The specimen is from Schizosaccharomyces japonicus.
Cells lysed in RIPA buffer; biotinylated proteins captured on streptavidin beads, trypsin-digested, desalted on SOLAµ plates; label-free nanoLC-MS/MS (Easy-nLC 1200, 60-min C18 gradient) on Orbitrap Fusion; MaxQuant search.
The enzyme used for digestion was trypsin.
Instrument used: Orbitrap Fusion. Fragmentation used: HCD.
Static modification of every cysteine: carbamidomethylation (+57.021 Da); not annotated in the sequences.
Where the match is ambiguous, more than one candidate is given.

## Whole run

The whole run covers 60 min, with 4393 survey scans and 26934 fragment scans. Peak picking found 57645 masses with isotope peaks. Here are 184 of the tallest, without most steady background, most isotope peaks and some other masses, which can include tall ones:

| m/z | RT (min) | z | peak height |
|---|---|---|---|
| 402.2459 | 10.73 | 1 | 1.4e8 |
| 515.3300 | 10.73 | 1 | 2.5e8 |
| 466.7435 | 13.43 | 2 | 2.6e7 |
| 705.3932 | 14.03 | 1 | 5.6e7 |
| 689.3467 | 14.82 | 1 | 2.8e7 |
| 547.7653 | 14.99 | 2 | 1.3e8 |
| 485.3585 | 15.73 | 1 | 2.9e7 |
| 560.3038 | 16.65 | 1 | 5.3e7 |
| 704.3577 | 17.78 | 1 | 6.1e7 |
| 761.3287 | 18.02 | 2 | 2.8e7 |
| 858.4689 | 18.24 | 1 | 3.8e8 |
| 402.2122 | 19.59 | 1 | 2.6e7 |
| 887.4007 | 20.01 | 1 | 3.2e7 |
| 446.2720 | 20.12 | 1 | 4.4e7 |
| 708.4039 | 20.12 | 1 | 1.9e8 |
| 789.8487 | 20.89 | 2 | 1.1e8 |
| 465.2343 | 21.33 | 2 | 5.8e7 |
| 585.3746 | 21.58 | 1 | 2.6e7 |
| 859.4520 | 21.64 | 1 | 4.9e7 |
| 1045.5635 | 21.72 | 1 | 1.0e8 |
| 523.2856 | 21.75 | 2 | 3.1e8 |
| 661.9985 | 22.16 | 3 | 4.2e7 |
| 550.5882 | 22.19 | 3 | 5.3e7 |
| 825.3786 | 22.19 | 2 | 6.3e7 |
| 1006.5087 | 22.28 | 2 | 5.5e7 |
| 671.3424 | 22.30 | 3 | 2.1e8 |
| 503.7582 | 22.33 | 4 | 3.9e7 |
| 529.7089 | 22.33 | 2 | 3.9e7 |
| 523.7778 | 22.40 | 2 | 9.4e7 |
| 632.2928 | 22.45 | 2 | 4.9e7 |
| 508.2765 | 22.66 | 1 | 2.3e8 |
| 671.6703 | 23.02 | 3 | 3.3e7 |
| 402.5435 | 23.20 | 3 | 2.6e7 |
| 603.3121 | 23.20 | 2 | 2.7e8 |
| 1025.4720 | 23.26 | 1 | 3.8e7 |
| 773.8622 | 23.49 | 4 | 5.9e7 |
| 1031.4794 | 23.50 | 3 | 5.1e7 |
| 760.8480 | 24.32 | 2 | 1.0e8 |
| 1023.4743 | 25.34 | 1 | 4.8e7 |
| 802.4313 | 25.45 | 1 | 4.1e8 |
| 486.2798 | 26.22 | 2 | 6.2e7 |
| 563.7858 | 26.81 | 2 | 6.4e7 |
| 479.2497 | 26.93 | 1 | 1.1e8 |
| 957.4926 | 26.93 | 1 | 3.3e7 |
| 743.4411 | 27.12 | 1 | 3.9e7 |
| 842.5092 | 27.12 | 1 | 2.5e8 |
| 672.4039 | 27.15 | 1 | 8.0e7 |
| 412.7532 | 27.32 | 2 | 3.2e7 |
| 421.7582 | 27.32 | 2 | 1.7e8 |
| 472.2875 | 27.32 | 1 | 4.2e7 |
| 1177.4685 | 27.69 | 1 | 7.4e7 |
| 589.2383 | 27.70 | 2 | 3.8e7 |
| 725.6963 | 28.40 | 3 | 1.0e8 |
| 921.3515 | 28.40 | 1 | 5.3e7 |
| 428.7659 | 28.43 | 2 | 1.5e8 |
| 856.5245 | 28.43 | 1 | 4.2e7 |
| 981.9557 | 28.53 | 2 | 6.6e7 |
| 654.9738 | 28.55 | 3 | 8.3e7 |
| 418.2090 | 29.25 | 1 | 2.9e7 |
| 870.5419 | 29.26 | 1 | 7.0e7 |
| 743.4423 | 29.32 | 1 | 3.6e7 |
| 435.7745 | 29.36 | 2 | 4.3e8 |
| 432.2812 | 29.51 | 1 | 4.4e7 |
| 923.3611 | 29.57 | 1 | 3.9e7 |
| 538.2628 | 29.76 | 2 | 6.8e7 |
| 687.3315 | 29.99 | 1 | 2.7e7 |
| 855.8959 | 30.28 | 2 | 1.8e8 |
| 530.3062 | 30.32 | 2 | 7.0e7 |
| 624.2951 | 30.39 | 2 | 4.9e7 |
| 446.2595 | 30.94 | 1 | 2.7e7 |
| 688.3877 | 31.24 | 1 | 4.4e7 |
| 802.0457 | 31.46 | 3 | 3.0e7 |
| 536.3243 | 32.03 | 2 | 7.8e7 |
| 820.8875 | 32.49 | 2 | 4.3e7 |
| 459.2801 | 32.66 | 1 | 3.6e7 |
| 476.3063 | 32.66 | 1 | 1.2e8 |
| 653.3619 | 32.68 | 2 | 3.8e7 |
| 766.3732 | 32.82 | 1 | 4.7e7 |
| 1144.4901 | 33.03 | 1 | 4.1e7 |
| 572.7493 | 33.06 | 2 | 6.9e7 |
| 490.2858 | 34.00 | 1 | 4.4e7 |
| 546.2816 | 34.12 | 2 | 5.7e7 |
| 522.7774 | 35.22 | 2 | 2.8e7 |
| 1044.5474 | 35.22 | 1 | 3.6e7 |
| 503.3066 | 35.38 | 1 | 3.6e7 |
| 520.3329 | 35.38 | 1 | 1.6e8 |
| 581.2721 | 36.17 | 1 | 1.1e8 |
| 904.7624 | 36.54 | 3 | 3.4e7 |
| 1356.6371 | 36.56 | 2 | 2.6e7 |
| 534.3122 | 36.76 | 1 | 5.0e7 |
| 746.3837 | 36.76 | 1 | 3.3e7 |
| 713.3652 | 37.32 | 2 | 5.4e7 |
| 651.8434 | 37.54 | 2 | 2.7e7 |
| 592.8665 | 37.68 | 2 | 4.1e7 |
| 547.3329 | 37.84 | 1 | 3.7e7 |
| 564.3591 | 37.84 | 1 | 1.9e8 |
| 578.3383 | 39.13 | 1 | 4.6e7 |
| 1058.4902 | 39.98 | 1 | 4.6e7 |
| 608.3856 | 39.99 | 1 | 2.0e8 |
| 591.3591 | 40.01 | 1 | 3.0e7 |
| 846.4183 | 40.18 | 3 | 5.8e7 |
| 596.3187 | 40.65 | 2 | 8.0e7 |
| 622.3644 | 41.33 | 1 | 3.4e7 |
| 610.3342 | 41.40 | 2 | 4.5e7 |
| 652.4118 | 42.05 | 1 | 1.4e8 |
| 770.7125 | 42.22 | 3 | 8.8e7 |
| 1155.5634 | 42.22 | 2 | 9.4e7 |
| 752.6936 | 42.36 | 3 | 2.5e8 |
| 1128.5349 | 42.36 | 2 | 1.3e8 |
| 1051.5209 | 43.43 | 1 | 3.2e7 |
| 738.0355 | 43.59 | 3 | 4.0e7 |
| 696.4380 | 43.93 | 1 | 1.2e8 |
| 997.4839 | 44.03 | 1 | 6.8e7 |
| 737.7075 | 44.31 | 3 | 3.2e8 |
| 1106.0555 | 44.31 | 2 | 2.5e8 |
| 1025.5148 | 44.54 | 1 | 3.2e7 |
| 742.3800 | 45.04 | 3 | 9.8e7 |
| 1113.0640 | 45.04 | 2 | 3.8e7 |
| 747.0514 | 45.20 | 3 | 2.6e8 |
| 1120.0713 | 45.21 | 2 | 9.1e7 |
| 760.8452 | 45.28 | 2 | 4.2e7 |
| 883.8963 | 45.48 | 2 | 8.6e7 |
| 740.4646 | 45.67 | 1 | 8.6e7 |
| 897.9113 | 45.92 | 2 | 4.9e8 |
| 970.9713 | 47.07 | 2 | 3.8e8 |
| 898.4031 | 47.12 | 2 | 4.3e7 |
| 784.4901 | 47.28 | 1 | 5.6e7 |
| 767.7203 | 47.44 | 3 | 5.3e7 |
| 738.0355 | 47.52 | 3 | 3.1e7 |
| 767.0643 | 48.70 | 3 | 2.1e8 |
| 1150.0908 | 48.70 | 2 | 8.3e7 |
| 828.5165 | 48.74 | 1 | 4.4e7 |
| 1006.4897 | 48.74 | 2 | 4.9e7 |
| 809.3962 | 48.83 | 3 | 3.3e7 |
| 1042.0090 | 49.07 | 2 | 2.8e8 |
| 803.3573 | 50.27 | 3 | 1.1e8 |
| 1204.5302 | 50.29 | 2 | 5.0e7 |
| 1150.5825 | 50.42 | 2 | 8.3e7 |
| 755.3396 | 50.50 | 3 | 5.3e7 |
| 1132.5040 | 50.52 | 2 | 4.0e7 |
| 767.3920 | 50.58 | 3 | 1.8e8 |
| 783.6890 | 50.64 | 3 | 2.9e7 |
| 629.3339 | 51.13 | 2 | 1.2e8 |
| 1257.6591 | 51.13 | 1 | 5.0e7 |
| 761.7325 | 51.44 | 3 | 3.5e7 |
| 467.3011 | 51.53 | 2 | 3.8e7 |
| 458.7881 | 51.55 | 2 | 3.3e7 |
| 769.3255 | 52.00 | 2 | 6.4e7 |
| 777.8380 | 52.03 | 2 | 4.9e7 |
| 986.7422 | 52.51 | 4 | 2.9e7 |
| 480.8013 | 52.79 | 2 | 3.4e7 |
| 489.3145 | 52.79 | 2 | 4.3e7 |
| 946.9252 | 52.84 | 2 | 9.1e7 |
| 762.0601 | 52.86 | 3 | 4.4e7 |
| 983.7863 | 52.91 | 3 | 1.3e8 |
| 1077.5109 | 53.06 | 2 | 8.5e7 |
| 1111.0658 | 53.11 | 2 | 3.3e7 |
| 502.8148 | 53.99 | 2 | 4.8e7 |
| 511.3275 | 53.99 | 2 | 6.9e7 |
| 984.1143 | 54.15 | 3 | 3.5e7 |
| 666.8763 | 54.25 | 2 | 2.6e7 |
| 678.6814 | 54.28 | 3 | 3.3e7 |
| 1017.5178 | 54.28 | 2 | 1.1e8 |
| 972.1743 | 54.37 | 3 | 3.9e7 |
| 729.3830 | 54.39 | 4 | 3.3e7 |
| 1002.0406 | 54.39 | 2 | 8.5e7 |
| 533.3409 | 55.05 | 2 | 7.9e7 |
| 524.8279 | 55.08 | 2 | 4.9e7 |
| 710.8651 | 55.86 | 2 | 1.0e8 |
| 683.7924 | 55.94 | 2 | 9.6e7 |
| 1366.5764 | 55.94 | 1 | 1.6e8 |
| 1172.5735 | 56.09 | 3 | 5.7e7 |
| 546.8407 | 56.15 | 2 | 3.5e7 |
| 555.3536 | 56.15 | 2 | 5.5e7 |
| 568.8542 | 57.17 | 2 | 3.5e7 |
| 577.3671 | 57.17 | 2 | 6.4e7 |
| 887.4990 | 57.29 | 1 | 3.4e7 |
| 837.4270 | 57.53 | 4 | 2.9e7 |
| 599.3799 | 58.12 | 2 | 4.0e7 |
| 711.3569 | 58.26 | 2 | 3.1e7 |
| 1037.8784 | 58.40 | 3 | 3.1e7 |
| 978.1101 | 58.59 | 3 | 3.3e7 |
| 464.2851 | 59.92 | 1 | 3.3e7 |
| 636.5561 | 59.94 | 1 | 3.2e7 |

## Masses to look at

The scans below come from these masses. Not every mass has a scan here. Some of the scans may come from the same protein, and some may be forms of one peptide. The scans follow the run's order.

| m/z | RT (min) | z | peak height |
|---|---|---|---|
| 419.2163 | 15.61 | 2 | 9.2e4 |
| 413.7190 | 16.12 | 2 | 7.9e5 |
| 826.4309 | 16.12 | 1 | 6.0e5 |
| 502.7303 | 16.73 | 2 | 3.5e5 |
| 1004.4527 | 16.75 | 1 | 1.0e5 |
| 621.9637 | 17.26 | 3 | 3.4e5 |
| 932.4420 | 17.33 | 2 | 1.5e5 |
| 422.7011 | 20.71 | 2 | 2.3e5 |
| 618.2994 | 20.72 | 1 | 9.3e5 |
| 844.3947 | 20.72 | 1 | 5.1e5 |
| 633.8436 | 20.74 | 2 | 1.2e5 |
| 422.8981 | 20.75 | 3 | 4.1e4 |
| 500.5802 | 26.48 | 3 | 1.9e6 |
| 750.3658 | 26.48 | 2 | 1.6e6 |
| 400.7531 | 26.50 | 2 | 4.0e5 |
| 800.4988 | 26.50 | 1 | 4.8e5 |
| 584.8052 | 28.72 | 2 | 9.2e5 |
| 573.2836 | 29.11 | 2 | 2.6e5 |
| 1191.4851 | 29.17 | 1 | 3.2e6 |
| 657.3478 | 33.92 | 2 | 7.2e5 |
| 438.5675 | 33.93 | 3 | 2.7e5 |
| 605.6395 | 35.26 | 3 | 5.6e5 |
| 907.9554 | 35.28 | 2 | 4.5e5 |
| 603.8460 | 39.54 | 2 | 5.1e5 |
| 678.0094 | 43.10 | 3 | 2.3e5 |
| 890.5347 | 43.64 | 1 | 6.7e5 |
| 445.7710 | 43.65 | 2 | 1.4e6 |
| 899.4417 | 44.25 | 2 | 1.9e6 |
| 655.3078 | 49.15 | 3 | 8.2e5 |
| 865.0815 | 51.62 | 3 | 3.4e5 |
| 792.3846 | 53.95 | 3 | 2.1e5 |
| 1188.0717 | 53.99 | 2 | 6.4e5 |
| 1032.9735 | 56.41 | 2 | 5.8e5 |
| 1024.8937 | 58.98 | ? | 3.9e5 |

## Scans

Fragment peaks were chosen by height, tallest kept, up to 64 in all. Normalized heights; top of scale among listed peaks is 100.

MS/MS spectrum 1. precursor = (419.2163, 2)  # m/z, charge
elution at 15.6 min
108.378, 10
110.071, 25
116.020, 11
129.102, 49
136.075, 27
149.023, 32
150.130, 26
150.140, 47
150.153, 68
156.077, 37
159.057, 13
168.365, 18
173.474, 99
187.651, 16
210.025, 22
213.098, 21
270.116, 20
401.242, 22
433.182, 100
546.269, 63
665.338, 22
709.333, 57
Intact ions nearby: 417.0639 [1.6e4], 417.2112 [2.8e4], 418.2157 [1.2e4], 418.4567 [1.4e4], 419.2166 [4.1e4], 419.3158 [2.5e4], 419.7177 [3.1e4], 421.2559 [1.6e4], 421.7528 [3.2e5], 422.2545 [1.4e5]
Ranking: {"KYIYGGH": "very strong"}
Explained peaks: 110.071 [H immonium]; 136.075 [Y immonium]; 156.077 [y1]; 213.098 [y2]; 270.116 [y3]; 433.182 [y4]; 546.269 [y5]; 665.338 [b6-NH3]; 709.333 [y6]

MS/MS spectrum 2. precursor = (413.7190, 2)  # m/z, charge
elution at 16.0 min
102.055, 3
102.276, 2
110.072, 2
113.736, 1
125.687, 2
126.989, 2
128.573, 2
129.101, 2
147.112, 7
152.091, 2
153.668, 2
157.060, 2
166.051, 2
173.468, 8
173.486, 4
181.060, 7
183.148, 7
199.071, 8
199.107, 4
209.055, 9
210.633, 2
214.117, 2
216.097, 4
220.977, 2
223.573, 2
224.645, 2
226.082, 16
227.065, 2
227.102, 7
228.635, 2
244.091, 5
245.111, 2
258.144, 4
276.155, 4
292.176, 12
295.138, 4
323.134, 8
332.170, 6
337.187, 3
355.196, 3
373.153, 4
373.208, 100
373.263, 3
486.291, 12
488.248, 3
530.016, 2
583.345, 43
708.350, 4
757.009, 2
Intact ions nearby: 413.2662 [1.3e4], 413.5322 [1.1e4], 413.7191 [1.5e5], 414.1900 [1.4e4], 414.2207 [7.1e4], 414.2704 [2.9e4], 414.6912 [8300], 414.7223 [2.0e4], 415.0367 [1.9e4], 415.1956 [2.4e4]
Ranking: {"ENPLPEK": "very strong"}
Explained peaks: 102.055 [a1]; 129.101 [y1-H2O]; 147.112 [y1]; 199.107 [int(PE-CO)]; 216.097 [a2]; 226.082 [b2-H2O]; 227.065 [b2-NH3]; 227.102 [int(PE)]; 244.091 [b2]; 258.144 [y2-H2O]; 276.155 [y2]; 292.176 [y5++]; 323.134 [b3-H2O]; 355.196 [y3-H2O]; 373.208 [y3]; 486.291 [y4]; 583.345 [y5]

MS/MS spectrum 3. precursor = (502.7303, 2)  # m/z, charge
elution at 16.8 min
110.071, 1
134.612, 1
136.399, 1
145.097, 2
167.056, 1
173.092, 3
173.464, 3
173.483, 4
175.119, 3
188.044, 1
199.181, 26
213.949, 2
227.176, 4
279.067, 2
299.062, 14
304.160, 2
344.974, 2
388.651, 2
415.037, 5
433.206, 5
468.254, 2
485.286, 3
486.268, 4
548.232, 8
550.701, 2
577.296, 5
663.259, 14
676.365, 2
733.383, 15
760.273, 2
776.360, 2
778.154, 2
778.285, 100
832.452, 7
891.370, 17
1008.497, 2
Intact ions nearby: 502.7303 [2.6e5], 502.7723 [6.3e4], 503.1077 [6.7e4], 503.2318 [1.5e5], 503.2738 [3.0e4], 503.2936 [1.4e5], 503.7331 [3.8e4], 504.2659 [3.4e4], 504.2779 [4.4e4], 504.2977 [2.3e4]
Ranking: {"LIDDDEER": "very strong"}
Explained peaks: 175.119 [y1]; 199.181 [a2]; 227.176 [b2]; 304.160 [y2]; 433.206 [y3]; 548.232 [y4]; 663.259 [y5]; 760.273 [y6-H2O]; 778.285 [y6]; 891.370 [y7]

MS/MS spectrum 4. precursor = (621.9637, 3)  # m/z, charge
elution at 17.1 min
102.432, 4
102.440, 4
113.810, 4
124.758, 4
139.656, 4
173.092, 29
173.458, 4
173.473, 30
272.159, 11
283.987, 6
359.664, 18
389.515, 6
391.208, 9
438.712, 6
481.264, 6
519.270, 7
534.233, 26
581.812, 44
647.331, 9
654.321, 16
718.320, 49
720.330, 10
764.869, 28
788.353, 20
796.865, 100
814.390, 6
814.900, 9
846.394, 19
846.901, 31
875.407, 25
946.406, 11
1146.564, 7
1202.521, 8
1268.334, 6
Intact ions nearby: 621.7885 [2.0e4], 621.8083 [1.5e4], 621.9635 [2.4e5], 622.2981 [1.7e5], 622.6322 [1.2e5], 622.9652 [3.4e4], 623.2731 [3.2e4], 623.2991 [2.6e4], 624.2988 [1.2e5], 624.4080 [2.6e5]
Ranking: {"TAVPGHVQQGGNPSPM(+15.99)DR": "strong"}
Explained peaks: 173.092 [b2]; 272.159 [b3]; 359.664 [y6++]; 391.208 [int(VPGH)]; 519.270 [int(PGHVQ)]; 534.233 [y4]; 654.321 [y6-CH4SO]; 718.320 [y6]; 764.869 [y15-CH4SO++]; 788.353 [y15-NH3++]; 796.865 [y15++]; 846.394 [y16++]; 846.901 [y16++ 13C]; 946.406 [y9]; 1146.564 [b12]; 1202.521 [y11]

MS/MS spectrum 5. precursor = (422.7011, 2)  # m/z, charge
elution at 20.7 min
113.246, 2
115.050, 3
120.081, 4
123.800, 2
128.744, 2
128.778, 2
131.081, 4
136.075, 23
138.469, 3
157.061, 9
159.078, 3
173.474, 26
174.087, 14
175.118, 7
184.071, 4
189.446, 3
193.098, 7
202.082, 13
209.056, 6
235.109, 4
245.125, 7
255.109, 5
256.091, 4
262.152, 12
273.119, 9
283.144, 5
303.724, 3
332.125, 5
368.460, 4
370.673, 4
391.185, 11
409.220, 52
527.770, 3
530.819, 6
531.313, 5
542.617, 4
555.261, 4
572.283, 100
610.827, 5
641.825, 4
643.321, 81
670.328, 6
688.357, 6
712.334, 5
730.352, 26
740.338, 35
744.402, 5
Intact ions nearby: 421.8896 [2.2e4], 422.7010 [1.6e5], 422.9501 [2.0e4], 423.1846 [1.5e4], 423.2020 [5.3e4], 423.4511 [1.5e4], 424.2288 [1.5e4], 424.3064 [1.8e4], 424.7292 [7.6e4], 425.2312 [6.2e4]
Ranking: {"NSAYFSR": "very strong"}
Explained peaks: 120.081 [F immonium]; 131.081 [int(SA-CO)]; 136.075 [Y immonium]; 159.078 [int(SA)]; 174.087 [a2]; 175.118 [y1]; 184.071 [b2-H2O]; 202.082 [b2]; 235.109 [int(AY)]; 245.125 [a3]; 255.109 [b3-H2O]; 256.091 [b3-NH3]; 262.152 [y2]; 273.119 [b3]; 409.220 [y3]; 555.261 [y4-NH3]; 572.283 [y4]; 643.321 [y5]; 730.352 [y6]

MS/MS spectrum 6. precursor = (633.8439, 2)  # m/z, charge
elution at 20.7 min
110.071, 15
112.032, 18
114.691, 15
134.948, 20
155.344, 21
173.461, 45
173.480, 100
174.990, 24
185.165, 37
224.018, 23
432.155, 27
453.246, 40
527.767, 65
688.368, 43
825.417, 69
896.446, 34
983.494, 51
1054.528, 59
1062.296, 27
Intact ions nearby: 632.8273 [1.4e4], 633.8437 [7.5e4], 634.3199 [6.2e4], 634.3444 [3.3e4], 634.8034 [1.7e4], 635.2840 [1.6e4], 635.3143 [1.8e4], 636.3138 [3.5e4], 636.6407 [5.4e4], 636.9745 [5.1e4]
Ranking: {"VLASAHSSELPR": "strong"}
Explained peaks: 110.071 [H immonium]; 185.165 [a2]; 527.767 [y10++]; 688.368 [y6]; 825.417 [y7]; 896.446 [y8]; 983.494 [y9]; 1054.528 [y10]

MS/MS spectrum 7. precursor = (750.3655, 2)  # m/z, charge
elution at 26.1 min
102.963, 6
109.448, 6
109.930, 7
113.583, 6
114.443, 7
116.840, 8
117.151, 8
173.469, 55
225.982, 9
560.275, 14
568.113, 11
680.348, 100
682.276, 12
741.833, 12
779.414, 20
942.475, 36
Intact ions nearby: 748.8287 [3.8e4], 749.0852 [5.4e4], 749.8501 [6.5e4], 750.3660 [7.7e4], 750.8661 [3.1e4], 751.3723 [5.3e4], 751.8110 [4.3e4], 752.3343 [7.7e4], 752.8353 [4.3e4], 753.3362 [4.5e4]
Ranking: {"GASDGGLYVPHSPSR": "weak"}
Explained peaks: 680.348 [y6]; 779.414 [y7]; 942.475 [y8]

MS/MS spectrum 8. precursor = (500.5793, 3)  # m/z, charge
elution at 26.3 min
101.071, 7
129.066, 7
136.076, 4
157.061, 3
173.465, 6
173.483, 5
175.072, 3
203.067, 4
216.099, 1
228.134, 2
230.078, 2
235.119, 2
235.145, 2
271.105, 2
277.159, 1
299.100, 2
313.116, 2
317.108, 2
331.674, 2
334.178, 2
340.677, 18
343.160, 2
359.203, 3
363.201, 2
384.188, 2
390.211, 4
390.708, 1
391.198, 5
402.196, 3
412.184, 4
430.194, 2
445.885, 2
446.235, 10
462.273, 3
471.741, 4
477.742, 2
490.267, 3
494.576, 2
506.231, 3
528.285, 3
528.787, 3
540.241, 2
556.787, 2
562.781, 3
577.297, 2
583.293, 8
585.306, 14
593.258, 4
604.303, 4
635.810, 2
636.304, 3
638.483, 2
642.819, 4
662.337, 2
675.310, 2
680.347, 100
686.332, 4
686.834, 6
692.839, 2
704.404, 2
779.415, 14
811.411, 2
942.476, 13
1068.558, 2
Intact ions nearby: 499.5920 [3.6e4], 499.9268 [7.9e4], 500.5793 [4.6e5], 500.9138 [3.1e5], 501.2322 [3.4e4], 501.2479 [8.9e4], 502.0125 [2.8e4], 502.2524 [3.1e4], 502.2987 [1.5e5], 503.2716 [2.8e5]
Ranking: {"GASDGGLYVPHSPSR": "very strong"}
Explained peaks: 101.071 [a2]; 129.066 [b2]; 136.076 [Y immonium]; 175.072 [int(SD-CO)]; 203.067 [int(SD)]; 216.099 [b3]; 228.134 [int(GGL)]; 230.078 [int(DGG)]; 235.119 [int(PH)]; 313.116 [b4-H2O]; 317.108 [int(SDGG)]; 331.674 [y6-H2O++]; 334.178 [int(GLY)]; 340.677 [y6++]; 343.160 [int(DGGL)]; 359.203 [y3]; 390.211 [y7++]; 391.198 [int(GGLY)]; 446.235 [y4]; 471.741 [y8++]; 494.576 [precursor-H2O+++]; 528.285 [y9++]; 528.787 [y9++ 13C]; 540.241 [b7-H2O]; 583.293 [y5]; 585.306 [y11++]; 642.819 [y12++]; 662.337 [y6-H2O]; 680.347 [y6]; 686.332 [y13++]; 686.834 [y13++ 13C]; 779.415 [y7]; 942.476 [y8]

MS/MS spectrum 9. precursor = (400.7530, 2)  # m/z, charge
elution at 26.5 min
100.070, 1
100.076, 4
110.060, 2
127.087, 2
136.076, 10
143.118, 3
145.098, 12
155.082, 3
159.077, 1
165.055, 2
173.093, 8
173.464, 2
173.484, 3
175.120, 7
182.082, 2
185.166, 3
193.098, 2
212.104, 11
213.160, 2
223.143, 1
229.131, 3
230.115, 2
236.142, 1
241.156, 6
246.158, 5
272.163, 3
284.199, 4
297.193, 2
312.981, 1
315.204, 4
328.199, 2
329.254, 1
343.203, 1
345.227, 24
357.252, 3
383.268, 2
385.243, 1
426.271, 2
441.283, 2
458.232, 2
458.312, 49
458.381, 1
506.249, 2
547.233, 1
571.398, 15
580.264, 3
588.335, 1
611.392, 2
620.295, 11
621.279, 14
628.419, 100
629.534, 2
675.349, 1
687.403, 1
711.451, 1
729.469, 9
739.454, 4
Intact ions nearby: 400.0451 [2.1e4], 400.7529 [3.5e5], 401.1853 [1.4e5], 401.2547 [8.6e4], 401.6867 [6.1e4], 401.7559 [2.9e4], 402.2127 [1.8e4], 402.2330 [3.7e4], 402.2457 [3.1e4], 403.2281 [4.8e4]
Ranking: {"ATGLLVAR": "very strong"}
Explained peaks: 145.098 [a2]; 155.082 [b2-H2O]; 159.077 [int(TG)]; 173.093 [b2]; 175.120 [y1]; 185.166 [int(LV-CO)]; 212.104 [b3-H2O]; 213.160 [int(LV)]; 229.131 [y2-NH3]; 230.115 [b3]; 246.158 [y2]; 272.163 [int(TGL)]; 284.199 [int(GLL)]; 315.204 [a4]; 328.199 [y3-NH3]; 343.203 [b4]; 345.227 [y3]; 383.268 [int(GLLV)]; 441.283 [y4-NH3]; 458.312 [y4]; 571.398 [y5]; 611.392 [y6-NH3]; 628.419 [y6]; 711.451 [y7-H2O]; 729.469 [y7]

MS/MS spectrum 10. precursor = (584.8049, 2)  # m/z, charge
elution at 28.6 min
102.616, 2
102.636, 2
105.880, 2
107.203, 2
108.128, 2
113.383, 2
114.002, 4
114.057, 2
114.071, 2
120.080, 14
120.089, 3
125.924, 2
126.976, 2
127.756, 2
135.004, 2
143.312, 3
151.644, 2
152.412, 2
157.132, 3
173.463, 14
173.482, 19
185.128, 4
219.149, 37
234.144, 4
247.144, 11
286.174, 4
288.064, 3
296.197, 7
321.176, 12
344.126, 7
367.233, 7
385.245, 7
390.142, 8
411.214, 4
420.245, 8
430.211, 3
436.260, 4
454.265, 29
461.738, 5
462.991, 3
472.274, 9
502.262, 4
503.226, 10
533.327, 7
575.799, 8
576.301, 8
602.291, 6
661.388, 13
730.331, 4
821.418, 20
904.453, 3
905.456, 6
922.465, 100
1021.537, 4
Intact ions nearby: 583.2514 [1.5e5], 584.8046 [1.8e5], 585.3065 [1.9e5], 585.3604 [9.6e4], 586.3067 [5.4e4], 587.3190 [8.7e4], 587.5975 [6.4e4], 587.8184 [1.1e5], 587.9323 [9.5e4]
Ranking: {"FVTCQIVSSK": "very strong"}
Explained peaks: 120.080 [F immonium]; 219.149 [a2]; 234.144 [y2]; 247.144 [b2]; 321.176 [y3]; 390.142 [int(TCQ)]; 411.214 [y7++]; 420.245 [y4]; 461.738 [y8++]; 502.262 [y9-H2O++]; 503.226 [int(TCQI)]; 533.327 [y5]; 575.799 [precursor-H2O++]; 576.301 [precursor-H2O++ 13C]; 661.388 [y6]; 821.418 [y7]; 904.453 [y8-H2O]; 922.465 [y8]; 1021.537 [y9]

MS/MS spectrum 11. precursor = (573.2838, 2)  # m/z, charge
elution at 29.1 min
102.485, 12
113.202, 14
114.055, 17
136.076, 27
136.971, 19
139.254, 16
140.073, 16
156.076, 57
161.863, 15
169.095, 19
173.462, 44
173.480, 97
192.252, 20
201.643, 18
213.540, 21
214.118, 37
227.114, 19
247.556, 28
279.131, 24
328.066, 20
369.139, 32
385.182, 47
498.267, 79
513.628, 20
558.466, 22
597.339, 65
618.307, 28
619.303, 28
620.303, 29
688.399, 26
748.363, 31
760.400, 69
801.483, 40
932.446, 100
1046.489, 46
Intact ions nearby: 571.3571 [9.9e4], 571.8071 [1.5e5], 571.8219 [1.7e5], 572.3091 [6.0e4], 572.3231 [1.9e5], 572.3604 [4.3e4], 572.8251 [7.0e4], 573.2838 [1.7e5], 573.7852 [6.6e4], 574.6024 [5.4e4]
Ranking: {"VNGDYVLASAH": "very strong"}
Explained peaks: 136.076 [Y immonium]; 156.076 [y1]; 214.118 [b2]; 227.114 [y2]; 369.139 [b4-NH3]; 385.182 [y4]; 498.267 [y5]; 597.339 [y6]; 760.400 [y7]; 932.446 [y9]; 1046.489 [y10]

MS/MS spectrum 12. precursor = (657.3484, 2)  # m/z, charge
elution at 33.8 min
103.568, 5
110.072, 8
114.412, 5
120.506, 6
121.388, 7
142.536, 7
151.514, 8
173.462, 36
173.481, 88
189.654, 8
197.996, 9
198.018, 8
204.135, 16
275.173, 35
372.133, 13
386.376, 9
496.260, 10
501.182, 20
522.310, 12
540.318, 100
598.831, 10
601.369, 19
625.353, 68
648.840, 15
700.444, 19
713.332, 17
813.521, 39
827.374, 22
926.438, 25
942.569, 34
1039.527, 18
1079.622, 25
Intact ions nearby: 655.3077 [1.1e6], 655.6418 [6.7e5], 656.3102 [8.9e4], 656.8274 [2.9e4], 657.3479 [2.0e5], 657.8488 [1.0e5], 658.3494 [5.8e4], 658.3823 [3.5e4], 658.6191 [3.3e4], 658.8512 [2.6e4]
Ranking: {"SM(+15.99)HELVNVLAGK": "very strong"}
Explained peaks: 110.072 [H immonium]; 204.135 [y2]; 275.173 [y3]; 372.133 [b3]; 501.182 [b4]; 540.318 [y10++]; 601.369 [y6]; 625.353 [precursor-CH4SO++]; 648.840 [precursor-NH3++]; 700.444 [y7]; 713.332 [b6]; 813.521 [y8]; 827.374 [b7]; 926.438 [b8]; 942.569 [y9]; 1039.527 [b9]; 1079.622 [y10]

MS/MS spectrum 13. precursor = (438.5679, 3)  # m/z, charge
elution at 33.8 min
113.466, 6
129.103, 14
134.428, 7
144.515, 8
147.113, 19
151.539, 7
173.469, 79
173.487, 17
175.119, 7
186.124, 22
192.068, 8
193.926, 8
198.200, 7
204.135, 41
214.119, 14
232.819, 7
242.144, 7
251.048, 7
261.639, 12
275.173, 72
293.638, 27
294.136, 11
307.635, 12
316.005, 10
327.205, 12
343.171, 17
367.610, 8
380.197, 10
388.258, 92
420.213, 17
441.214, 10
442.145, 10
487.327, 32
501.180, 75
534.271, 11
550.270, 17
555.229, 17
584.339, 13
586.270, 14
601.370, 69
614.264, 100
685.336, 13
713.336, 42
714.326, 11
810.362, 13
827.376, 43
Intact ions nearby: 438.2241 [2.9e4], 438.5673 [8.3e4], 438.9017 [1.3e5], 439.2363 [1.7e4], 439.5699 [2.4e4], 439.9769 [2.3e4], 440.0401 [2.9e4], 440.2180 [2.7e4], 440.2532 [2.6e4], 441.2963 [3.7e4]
Same neutral mass as scan 12, in a different charge state and at about the same time. Shared peaks include scan 12's b4, b6, b7, y2, y3 and y6.
Ranking: {"SM(+15.99)HELVNVLAGK": "very strong"}
Explained peaks: 129.103 [y1-H2O]; 147.113 [y1]; 186.124 [y2-H2O]; 204.135 [y2]; 214.119 [int(VN)]; 275.173 [y3]; 307.635 [b5++]; 327.205 [int(LVN)]; 380.197 [int(HEL)]; 388.258 [y4]; 487.327 [y5]; 501.180 [b4]; 584.339 [y6-NH3]; 586.270 [a5]; 601.370 [y6]; 614.264 [b5]; 685.336 [a6]; 713.336 [b6]; 827.376 [b7]

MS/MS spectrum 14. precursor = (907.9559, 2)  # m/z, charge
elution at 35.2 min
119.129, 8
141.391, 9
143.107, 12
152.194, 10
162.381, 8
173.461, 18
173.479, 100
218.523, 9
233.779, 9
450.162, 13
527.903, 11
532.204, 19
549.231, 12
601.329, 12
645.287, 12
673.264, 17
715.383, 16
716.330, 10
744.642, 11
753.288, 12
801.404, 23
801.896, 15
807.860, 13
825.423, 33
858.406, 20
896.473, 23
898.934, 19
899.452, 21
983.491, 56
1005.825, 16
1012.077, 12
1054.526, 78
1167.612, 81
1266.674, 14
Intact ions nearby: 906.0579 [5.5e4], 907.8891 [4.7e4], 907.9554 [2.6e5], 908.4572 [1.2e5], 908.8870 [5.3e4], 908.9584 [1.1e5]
Relative to scan 6, the neutral mass is about 548.22 Da heavier. Shared peaks include that scan's y7, y9 and y10.
Ranking: {"VNGDYVLASAHSSELPR": "very strong"}
Explained peaks: 450.162 [int(NGDY)]; 532.204 [b5-NH3]; 549.231 [b5]; 601.329 [y5]; 715.383 [y13++]; 801.404 [y15++]; 825.423 [y7]; 896.473 [y8]; 899.452 [precursor-NH3++]; 983.491 [y9]; 1054.526 [y10]; 1167.612 [y11]; 1266.674 [y12]

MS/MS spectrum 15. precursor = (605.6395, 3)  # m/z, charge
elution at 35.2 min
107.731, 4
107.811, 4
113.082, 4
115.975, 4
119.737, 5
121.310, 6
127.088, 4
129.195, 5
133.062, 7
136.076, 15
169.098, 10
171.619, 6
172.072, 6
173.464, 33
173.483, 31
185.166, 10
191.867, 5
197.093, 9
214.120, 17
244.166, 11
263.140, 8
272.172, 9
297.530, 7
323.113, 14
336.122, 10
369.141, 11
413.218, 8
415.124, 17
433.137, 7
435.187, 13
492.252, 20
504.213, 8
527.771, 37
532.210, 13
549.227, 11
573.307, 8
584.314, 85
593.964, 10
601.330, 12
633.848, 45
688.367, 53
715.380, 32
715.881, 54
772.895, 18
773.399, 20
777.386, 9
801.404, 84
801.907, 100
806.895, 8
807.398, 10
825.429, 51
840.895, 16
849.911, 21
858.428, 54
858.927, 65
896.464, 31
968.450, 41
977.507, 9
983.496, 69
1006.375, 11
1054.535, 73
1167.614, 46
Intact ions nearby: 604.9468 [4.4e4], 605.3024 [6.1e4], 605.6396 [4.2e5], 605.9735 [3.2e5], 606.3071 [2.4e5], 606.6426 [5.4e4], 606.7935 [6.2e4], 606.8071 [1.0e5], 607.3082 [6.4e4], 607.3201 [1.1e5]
Same neutral mass as scan 14, at another charge and at about the same time. Shared peaks include scan 14's y5, y7, y8, y9, y10, y11, y13++ and y15++.
Ranking: {"VNGDYVLASAHSSELPR": "very strong"}
Explained peaks: 136.076 [Y immonium]; 172.072 [int(NG)]; 197.093 [b2-NH3]; 214.120 [b2]; 263.140 [int(YV)]; 272.172 [y2]; 336.122 [int(GDY)]; 369.141 [b4-NH3]; 413.218 [y7++]; 435.187 [int(GDYV)]; 492.252 [y9++]; 527.771 [y10++]; 532.210 [b5-NH3]; 584.314 [y11++]; 601.330 [y5]; 633.848 [y12++]; 688.367 [y6]; 715.380 [y13++]; 715.881 [y13++ 13C]; 772.895 [y14++]; 773.399 [y14++ 13C]; 801.404 [y15++]; 801.907 [y15++ 13C]; 825.429 [y7]; 849.911 [y16-NH3++]; 858.428 [y16++]; 858.927 [y16++ 13C]; 896.464 [y8]; 983.496 [y9]; 1054.535 [y10]; 1167.614 [y11]

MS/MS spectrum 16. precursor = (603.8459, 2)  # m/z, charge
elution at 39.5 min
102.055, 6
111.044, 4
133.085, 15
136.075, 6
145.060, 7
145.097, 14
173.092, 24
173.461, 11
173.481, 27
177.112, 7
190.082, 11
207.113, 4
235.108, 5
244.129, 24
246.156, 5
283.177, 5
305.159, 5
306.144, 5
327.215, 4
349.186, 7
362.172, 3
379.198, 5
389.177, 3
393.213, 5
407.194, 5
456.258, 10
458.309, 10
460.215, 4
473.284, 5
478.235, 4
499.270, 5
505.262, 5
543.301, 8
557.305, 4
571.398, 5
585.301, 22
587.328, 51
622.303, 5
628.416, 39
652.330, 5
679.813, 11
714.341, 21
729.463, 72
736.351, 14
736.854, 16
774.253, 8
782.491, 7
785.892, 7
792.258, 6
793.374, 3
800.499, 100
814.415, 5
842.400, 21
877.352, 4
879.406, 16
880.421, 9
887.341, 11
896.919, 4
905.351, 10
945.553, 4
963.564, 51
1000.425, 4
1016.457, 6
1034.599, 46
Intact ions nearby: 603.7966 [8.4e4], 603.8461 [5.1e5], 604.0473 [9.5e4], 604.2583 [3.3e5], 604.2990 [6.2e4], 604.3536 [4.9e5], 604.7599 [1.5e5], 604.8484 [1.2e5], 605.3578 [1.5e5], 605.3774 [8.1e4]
Against scan 9, this peptide measures about 406.19 Da heavier. The peaks in common include scan 9's y2, y4, y5, y6 and y7.
Ranking: {"TAAYATGLLVAR": "very strong"}
Explained peaks: 136.075 [Y immonium]; 145.097 [a2]; 173.092 [b2]; 207.113 [int(AY-CO)]; 235.108 [int(AY)]; 244.129 [b3]; 246.156 [y2]; 306.144 [int(AAY)]; 327.215 [y3-H2O]; 379.198 [a4]; 389.177 [b4-H2O]; 407.194 [b4]; 458.309 [y4]; 460.215 [b5-H2O]; 473.284 [y9-H2O++]; 478.235 [b5]; 571.398 [y5]; 628.416 [y6]; 729.463 [y7]; 782.491 [y8-H2O]; 800.499 [y8]; 945.553 [y9-H2O]; 963.564 [y9]; 1034.599 [y10]

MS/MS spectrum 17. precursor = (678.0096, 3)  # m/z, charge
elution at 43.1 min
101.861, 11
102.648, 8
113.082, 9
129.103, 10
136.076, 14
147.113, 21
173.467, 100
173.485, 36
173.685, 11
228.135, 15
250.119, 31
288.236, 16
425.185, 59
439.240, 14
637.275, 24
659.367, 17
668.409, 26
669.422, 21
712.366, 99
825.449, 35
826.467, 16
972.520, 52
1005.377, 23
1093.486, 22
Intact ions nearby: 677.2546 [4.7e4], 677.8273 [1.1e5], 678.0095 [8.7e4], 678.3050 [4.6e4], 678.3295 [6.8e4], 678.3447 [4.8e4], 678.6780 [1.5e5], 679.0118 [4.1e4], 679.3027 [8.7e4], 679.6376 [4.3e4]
Ranking: unknown

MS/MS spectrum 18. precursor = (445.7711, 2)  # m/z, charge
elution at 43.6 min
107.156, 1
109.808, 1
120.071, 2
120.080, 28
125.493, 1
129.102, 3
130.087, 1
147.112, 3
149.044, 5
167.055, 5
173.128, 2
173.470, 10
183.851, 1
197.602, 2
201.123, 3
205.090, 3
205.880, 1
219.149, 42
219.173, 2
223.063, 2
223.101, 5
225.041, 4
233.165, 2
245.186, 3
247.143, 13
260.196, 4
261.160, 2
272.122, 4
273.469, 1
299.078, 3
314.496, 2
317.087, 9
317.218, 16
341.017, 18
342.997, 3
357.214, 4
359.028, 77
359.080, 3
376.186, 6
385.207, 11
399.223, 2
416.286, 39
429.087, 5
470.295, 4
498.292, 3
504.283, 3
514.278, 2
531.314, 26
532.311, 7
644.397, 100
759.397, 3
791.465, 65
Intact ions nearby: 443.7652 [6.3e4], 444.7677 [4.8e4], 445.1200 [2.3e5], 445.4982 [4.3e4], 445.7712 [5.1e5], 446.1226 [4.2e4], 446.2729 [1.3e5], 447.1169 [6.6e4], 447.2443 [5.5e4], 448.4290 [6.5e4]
Ranking: {"VFLDVGLK": "very strong"}
Explained peaks: 120.080 [F immonium]; 129.102 [y1-H2O]; 130.087 [y1-NH3]; 147.112 [y1]; 219.149 [a2]; 233.165 [int(FL-CO)]; 247.143 [b2]; 260.196 [y2]; 261.160 [int(FL)]; 272.122 [int(DVG)]; 317.218 [y3]; 376.186 [int(FLD)]; 385.207 [int(LDVG)]; 416.286 [y4]; 531.314 [y5]; 644.397 [y6]; 791.465 [y7]

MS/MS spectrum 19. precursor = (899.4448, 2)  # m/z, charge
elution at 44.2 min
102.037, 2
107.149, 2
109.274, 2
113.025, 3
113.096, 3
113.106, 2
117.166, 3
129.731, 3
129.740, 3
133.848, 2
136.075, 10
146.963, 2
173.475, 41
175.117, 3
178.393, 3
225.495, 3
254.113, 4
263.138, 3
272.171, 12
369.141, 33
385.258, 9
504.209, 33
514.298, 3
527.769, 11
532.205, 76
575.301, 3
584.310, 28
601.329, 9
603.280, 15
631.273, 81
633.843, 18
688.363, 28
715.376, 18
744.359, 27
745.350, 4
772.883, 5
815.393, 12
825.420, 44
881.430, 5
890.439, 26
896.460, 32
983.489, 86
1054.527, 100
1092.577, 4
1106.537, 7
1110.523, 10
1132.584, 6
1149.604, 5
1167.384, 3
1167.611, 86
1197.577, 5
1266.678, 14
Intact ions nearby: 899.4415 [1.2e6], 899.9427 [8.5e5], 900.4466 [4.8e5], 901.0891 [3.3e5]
Compared with scan 15, the neutral mass is about 17.02 Da lighter. Shared peaks include that scan's y9, y10, y10++, y11, y11++, y12++, y13++ and y14++.
Ranking: {"VN(-17.03)GDYVLASAHSSELPR": "moderate"}
Explained peaks: 136.075 [Y immonium]; 175.117 [y1]; 254.113 [b3]; 263.138 [int(YV)]; 272.171 [y2]; 369.141 [b4]; 385.258 [y3]; 504.209 [a5]; 514.298 [y4]; 527.769 [y10++]; 532.205 [b5]; 575.301 [y11-H2O++]; 584.310 [y11++]; 601.329 [y5]; 603.280 [a6]; 631.273 [b6]; 633.843 [y12++]; 688.363 [y6]; 715.376 [y13++]; 744.359 [b7]; 772.883 [y14++]; 815.393 [b8]; 825.420 [y7]; 890.439 [precursor-H2O++]; 896.460 [y8]; 983.489 [y9]; 1054.527 [y10]; 1110.523 [b11]; 1149.604 [y11-H2O]; 1167.611 [y11]; 1266.678 [y12]

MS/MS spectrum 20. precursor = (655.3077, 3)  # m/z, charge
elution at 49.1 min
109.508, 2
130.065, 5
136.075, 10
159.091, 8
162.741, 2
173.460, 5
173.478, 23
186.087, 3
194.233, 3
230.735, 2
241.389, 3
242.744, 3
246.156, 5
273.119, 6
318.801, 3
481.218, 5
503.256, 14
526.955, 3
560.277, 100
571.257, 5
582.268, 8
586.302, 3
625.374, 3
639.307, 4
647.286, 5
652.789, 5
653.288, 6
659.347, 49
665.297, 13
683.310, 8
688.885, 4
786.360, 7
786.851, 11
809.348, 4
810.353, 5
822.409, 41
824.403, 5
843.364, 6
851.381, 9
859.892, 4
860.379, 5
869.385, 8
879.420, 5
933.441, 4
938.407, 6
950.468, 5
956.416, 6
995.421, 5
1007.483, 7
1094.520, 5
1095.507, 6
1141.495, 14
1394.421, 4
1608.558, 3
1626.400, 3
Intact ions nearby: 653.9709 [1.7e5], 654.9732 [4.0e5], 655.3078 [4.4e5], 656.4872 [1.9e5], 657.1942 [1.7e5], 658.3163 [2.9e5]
Ranking: not identified
Several fragments fit a peptide of similar m/z: NAHSATTWSGQYVGGAEAR/3 at m/z 654.97, with 186.087 [b2]; 246.156 [y2]; 481.218 [b5]; 503.256 [y5]; 560.277 [y6]; 582.268 [b6]; 659.347 [y7]; 683.310 [b7]; 822.409 [y8]; 869.385 [b8]; 950.468 [y9]; 956.416 [b9]; 1007.483 [y10]; 1094.520 [y11]; 1141.495 [b11]

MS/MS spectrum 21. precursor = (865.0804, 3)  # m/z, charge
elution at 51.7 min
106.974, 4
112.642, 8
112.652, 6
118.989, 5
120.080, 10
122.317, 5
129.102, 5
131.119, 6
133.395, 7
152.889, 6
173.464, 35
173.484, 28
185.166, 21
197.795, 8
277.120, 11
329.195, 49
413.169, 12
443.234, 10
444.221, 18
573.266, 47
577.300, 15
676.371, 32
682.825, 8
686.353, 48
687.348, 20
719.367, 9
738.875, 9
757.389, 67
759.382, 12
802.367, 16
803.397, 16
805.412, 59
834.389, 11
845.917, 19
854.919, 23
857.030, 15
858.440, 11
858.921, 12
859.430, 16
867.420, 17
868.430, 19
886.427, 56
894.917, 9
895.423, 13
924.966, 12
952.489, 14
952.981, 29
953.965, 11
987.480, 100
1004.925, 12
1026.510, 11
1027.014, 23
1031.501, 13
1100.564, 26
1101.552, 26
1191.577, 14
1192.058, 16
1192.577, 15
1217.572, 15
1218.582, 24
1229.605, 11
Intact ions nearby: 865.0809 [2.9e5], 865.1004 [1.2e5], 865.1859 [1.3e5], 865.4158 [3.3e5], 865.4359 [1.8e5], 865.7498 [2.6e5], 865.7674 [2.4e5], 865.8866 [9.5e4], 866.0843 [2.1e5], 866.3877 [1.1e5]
Ranking: {"KYEGVVEPEGEFELTEAIEDGPR": "very strong"}
Explained peaks: 120.080 [F immonium]; 277.120 [int(EF)]; 329.195 [y3]; 413.169 [int(EPEG)]; 444.221 [y4]; 573.266 [y5]; 577.300 [b5]; 676.371 [b6]; 682.825 [b12++]; 686.353 [y6]; 757.389 [y7]; 805.412 [b7]; 886.427 [y8]; 894.917 [y16++]; 895.423 [y16++ 13C]; 987.480 [y9]; 1031.501 [b9]; 1100.564 [y10]; 1217.572 [b11]; 1229.605 [y11]

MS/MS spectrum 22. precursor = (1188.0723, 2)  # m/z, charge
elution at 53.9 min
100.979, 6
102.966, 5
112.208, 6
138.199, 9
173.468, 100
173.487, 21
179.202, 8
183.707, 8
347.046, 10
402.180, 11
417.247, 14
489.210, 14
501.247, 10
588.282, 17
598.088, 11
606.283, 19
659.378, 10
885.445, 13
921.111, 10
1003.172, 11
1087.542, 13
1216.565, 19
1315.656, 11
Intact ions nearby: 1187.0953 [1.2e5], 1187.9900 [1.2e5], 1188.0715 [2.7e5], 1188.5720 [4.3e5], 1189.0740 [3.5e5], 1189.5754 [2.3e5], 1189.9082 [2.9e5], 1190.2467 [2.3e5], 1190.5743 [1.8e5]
Ranking: {"GAGVSFSPVEEVENNEAEIELR": "strong"}
Explained peaks: 417.247 [y3]; 501.247 [b6-H2O]; 588.282 [b7-H2O]; 606.283 [b7]; 659.378 [y5]; 885.445 [y15++]; 1087.542 [y9]; 1216.565 [y10]; 1315.656 [y11]

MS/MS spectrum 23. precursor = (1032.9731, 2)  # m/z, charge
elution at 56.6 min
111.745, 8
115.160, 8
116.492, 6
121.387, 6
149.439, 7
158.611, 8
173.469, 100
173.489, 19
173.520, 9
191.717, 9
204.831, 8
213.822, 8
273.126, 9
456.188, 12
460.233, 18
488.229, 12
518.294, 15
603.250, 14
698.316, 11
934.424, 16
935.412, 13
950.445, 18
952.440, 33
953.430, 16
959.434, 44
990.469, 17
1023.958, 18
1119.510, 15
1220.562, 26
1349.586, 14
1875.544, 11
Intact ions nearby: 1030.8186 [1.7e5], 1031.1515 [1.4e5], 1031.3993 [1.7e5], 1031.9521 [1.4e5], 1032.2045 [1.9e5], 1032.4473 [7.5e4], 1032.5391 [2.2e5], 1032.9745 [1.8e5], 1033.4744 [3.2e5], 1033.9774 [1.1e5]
Ranking: {"FPGWDIETEELDDETLR": "very strong"}
Explained peaks: 456.188 [int(PGWD)]; 460.233 [a4]; 488.229 [b4]; 518.294 [y4]; 603.250 [b5]; 698.316 [b6-H2O]; 950.445 [y16-H2O++]; 959.434 [y16++]; 990.469 [y8]; 1023.958 [precursor-H2O++]; 1119.510 [y9]; 1220.562 [y10]; 1349.586 [y11]

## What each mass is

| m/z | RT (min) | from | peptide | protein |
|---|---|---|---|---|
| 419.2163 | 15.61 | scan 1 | KYIYGGH | rpl5b |
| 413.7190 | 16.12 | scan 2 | ENPLPEK | rpl5b |
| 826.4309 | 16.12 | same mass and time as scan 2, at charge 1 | ENPLPEK | rpl5b |
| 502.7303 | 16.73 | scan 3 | LIDDDEER | rpl5b |
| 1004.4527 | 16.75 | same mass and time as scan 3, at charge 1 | LIDDDEER | rpl5b |
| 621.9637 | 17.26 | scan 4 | TAVPGHVQQGGNPSPM(+15.99)DR | pfk1 |
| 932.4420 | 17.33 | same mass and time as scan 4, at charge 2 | TAVPGHVQQGGNPSPM(+15.99)DR | pfk1 |
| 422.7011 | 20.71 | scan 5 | NSAYFSR | rpl5b |
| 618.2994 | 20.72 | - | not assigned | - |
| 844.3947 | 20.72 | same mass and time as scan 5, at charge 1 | NSAYFSR | rpl5b |
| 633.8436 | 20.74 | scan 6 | VLASAHSSELPR | rpl5b |
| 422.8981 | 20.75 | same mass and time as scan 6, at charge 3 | VLASAHSSELPR | rpl5b |
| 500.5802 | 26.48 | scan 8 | GASDGGLYVPHSPSR | rpl5b |
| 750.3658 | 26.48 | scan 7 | GASDGGLYVPHSPSR (uncertain) | rpl5b, if the peptide is right |
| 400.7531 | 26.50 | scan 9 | ATGLLVAR | rpl5b |
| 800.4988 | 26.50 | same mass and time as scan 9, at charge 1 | ATGLLVAR | rpl5b |
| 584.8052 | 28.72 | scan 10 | FVTCQIVSSK | rpl5b |
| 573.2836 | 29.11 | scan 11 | VNGDYVLASAH | rpl5b |
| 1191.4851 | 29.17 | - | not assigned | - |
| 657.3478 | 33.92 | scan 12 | SM(+15.99)HELVNVLAGK | pfk1 |
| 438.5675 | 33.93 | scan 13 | SM(+15.99)HELVNVLAGK | pfk1 |
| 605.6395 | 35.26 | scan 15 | VNGDYVLASAHSSELPR | rpl5b |
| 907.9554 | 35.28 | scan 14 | VNGDYVLASAHSSELPR | rpl5b |
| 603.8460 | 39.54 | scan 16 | TAAYATGLLVAR | rpl5b |
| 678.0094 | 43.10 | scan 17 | not assigned | - |
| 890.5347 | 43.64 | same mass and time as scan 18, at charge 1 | VFLDVGLK | rpl5b |
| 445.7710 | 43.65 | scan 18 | VFLDVGLK | rpl5b |
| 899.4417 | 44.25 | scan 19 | VN(-17.03)GDYVLASAHSSELPR (uncertain) | rpl5b, if the peptide is right |
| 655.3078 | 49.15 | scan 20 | not assigned | - |
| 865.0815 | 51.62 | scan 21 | KYEGVVEPEGEFELTEAIEDGPR | rpl5b |
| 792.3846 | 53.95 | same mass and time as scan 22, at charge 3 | GAGVSFSPVEEVENNEAEIELR | pfk1 |
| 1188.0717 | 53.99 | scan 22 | GAGVSFSPVEEVENNEAEIELR | pfk1 |
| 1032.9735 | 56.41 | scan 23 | FPGWDIETEELDDETLR | rpl5b |
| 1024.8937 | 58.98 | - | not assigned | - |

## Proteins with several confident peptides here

- Scans 1, 2, 3, 5, 6, 8, 9, 10, 11, 14, 15, 16, 18, 21 and 23: 14 peptides of 60S ribosomal protein L5 (rpl5b, B6K5U0). These scans cover residues 8-14, 58-84, 95-106, 117-139, 143-150, 164-202, 210-217 and 248-254 of its 293 residues. Scans 7 and 19 may belong here too.
- Scans 4, 12, 13 and 22: 3 peptides of ATP-dependent 6-phosphofructokinase (pfk1, B6JW37). These scans cover residues 844-861, 897-918 and 927-938 of its 942 residues.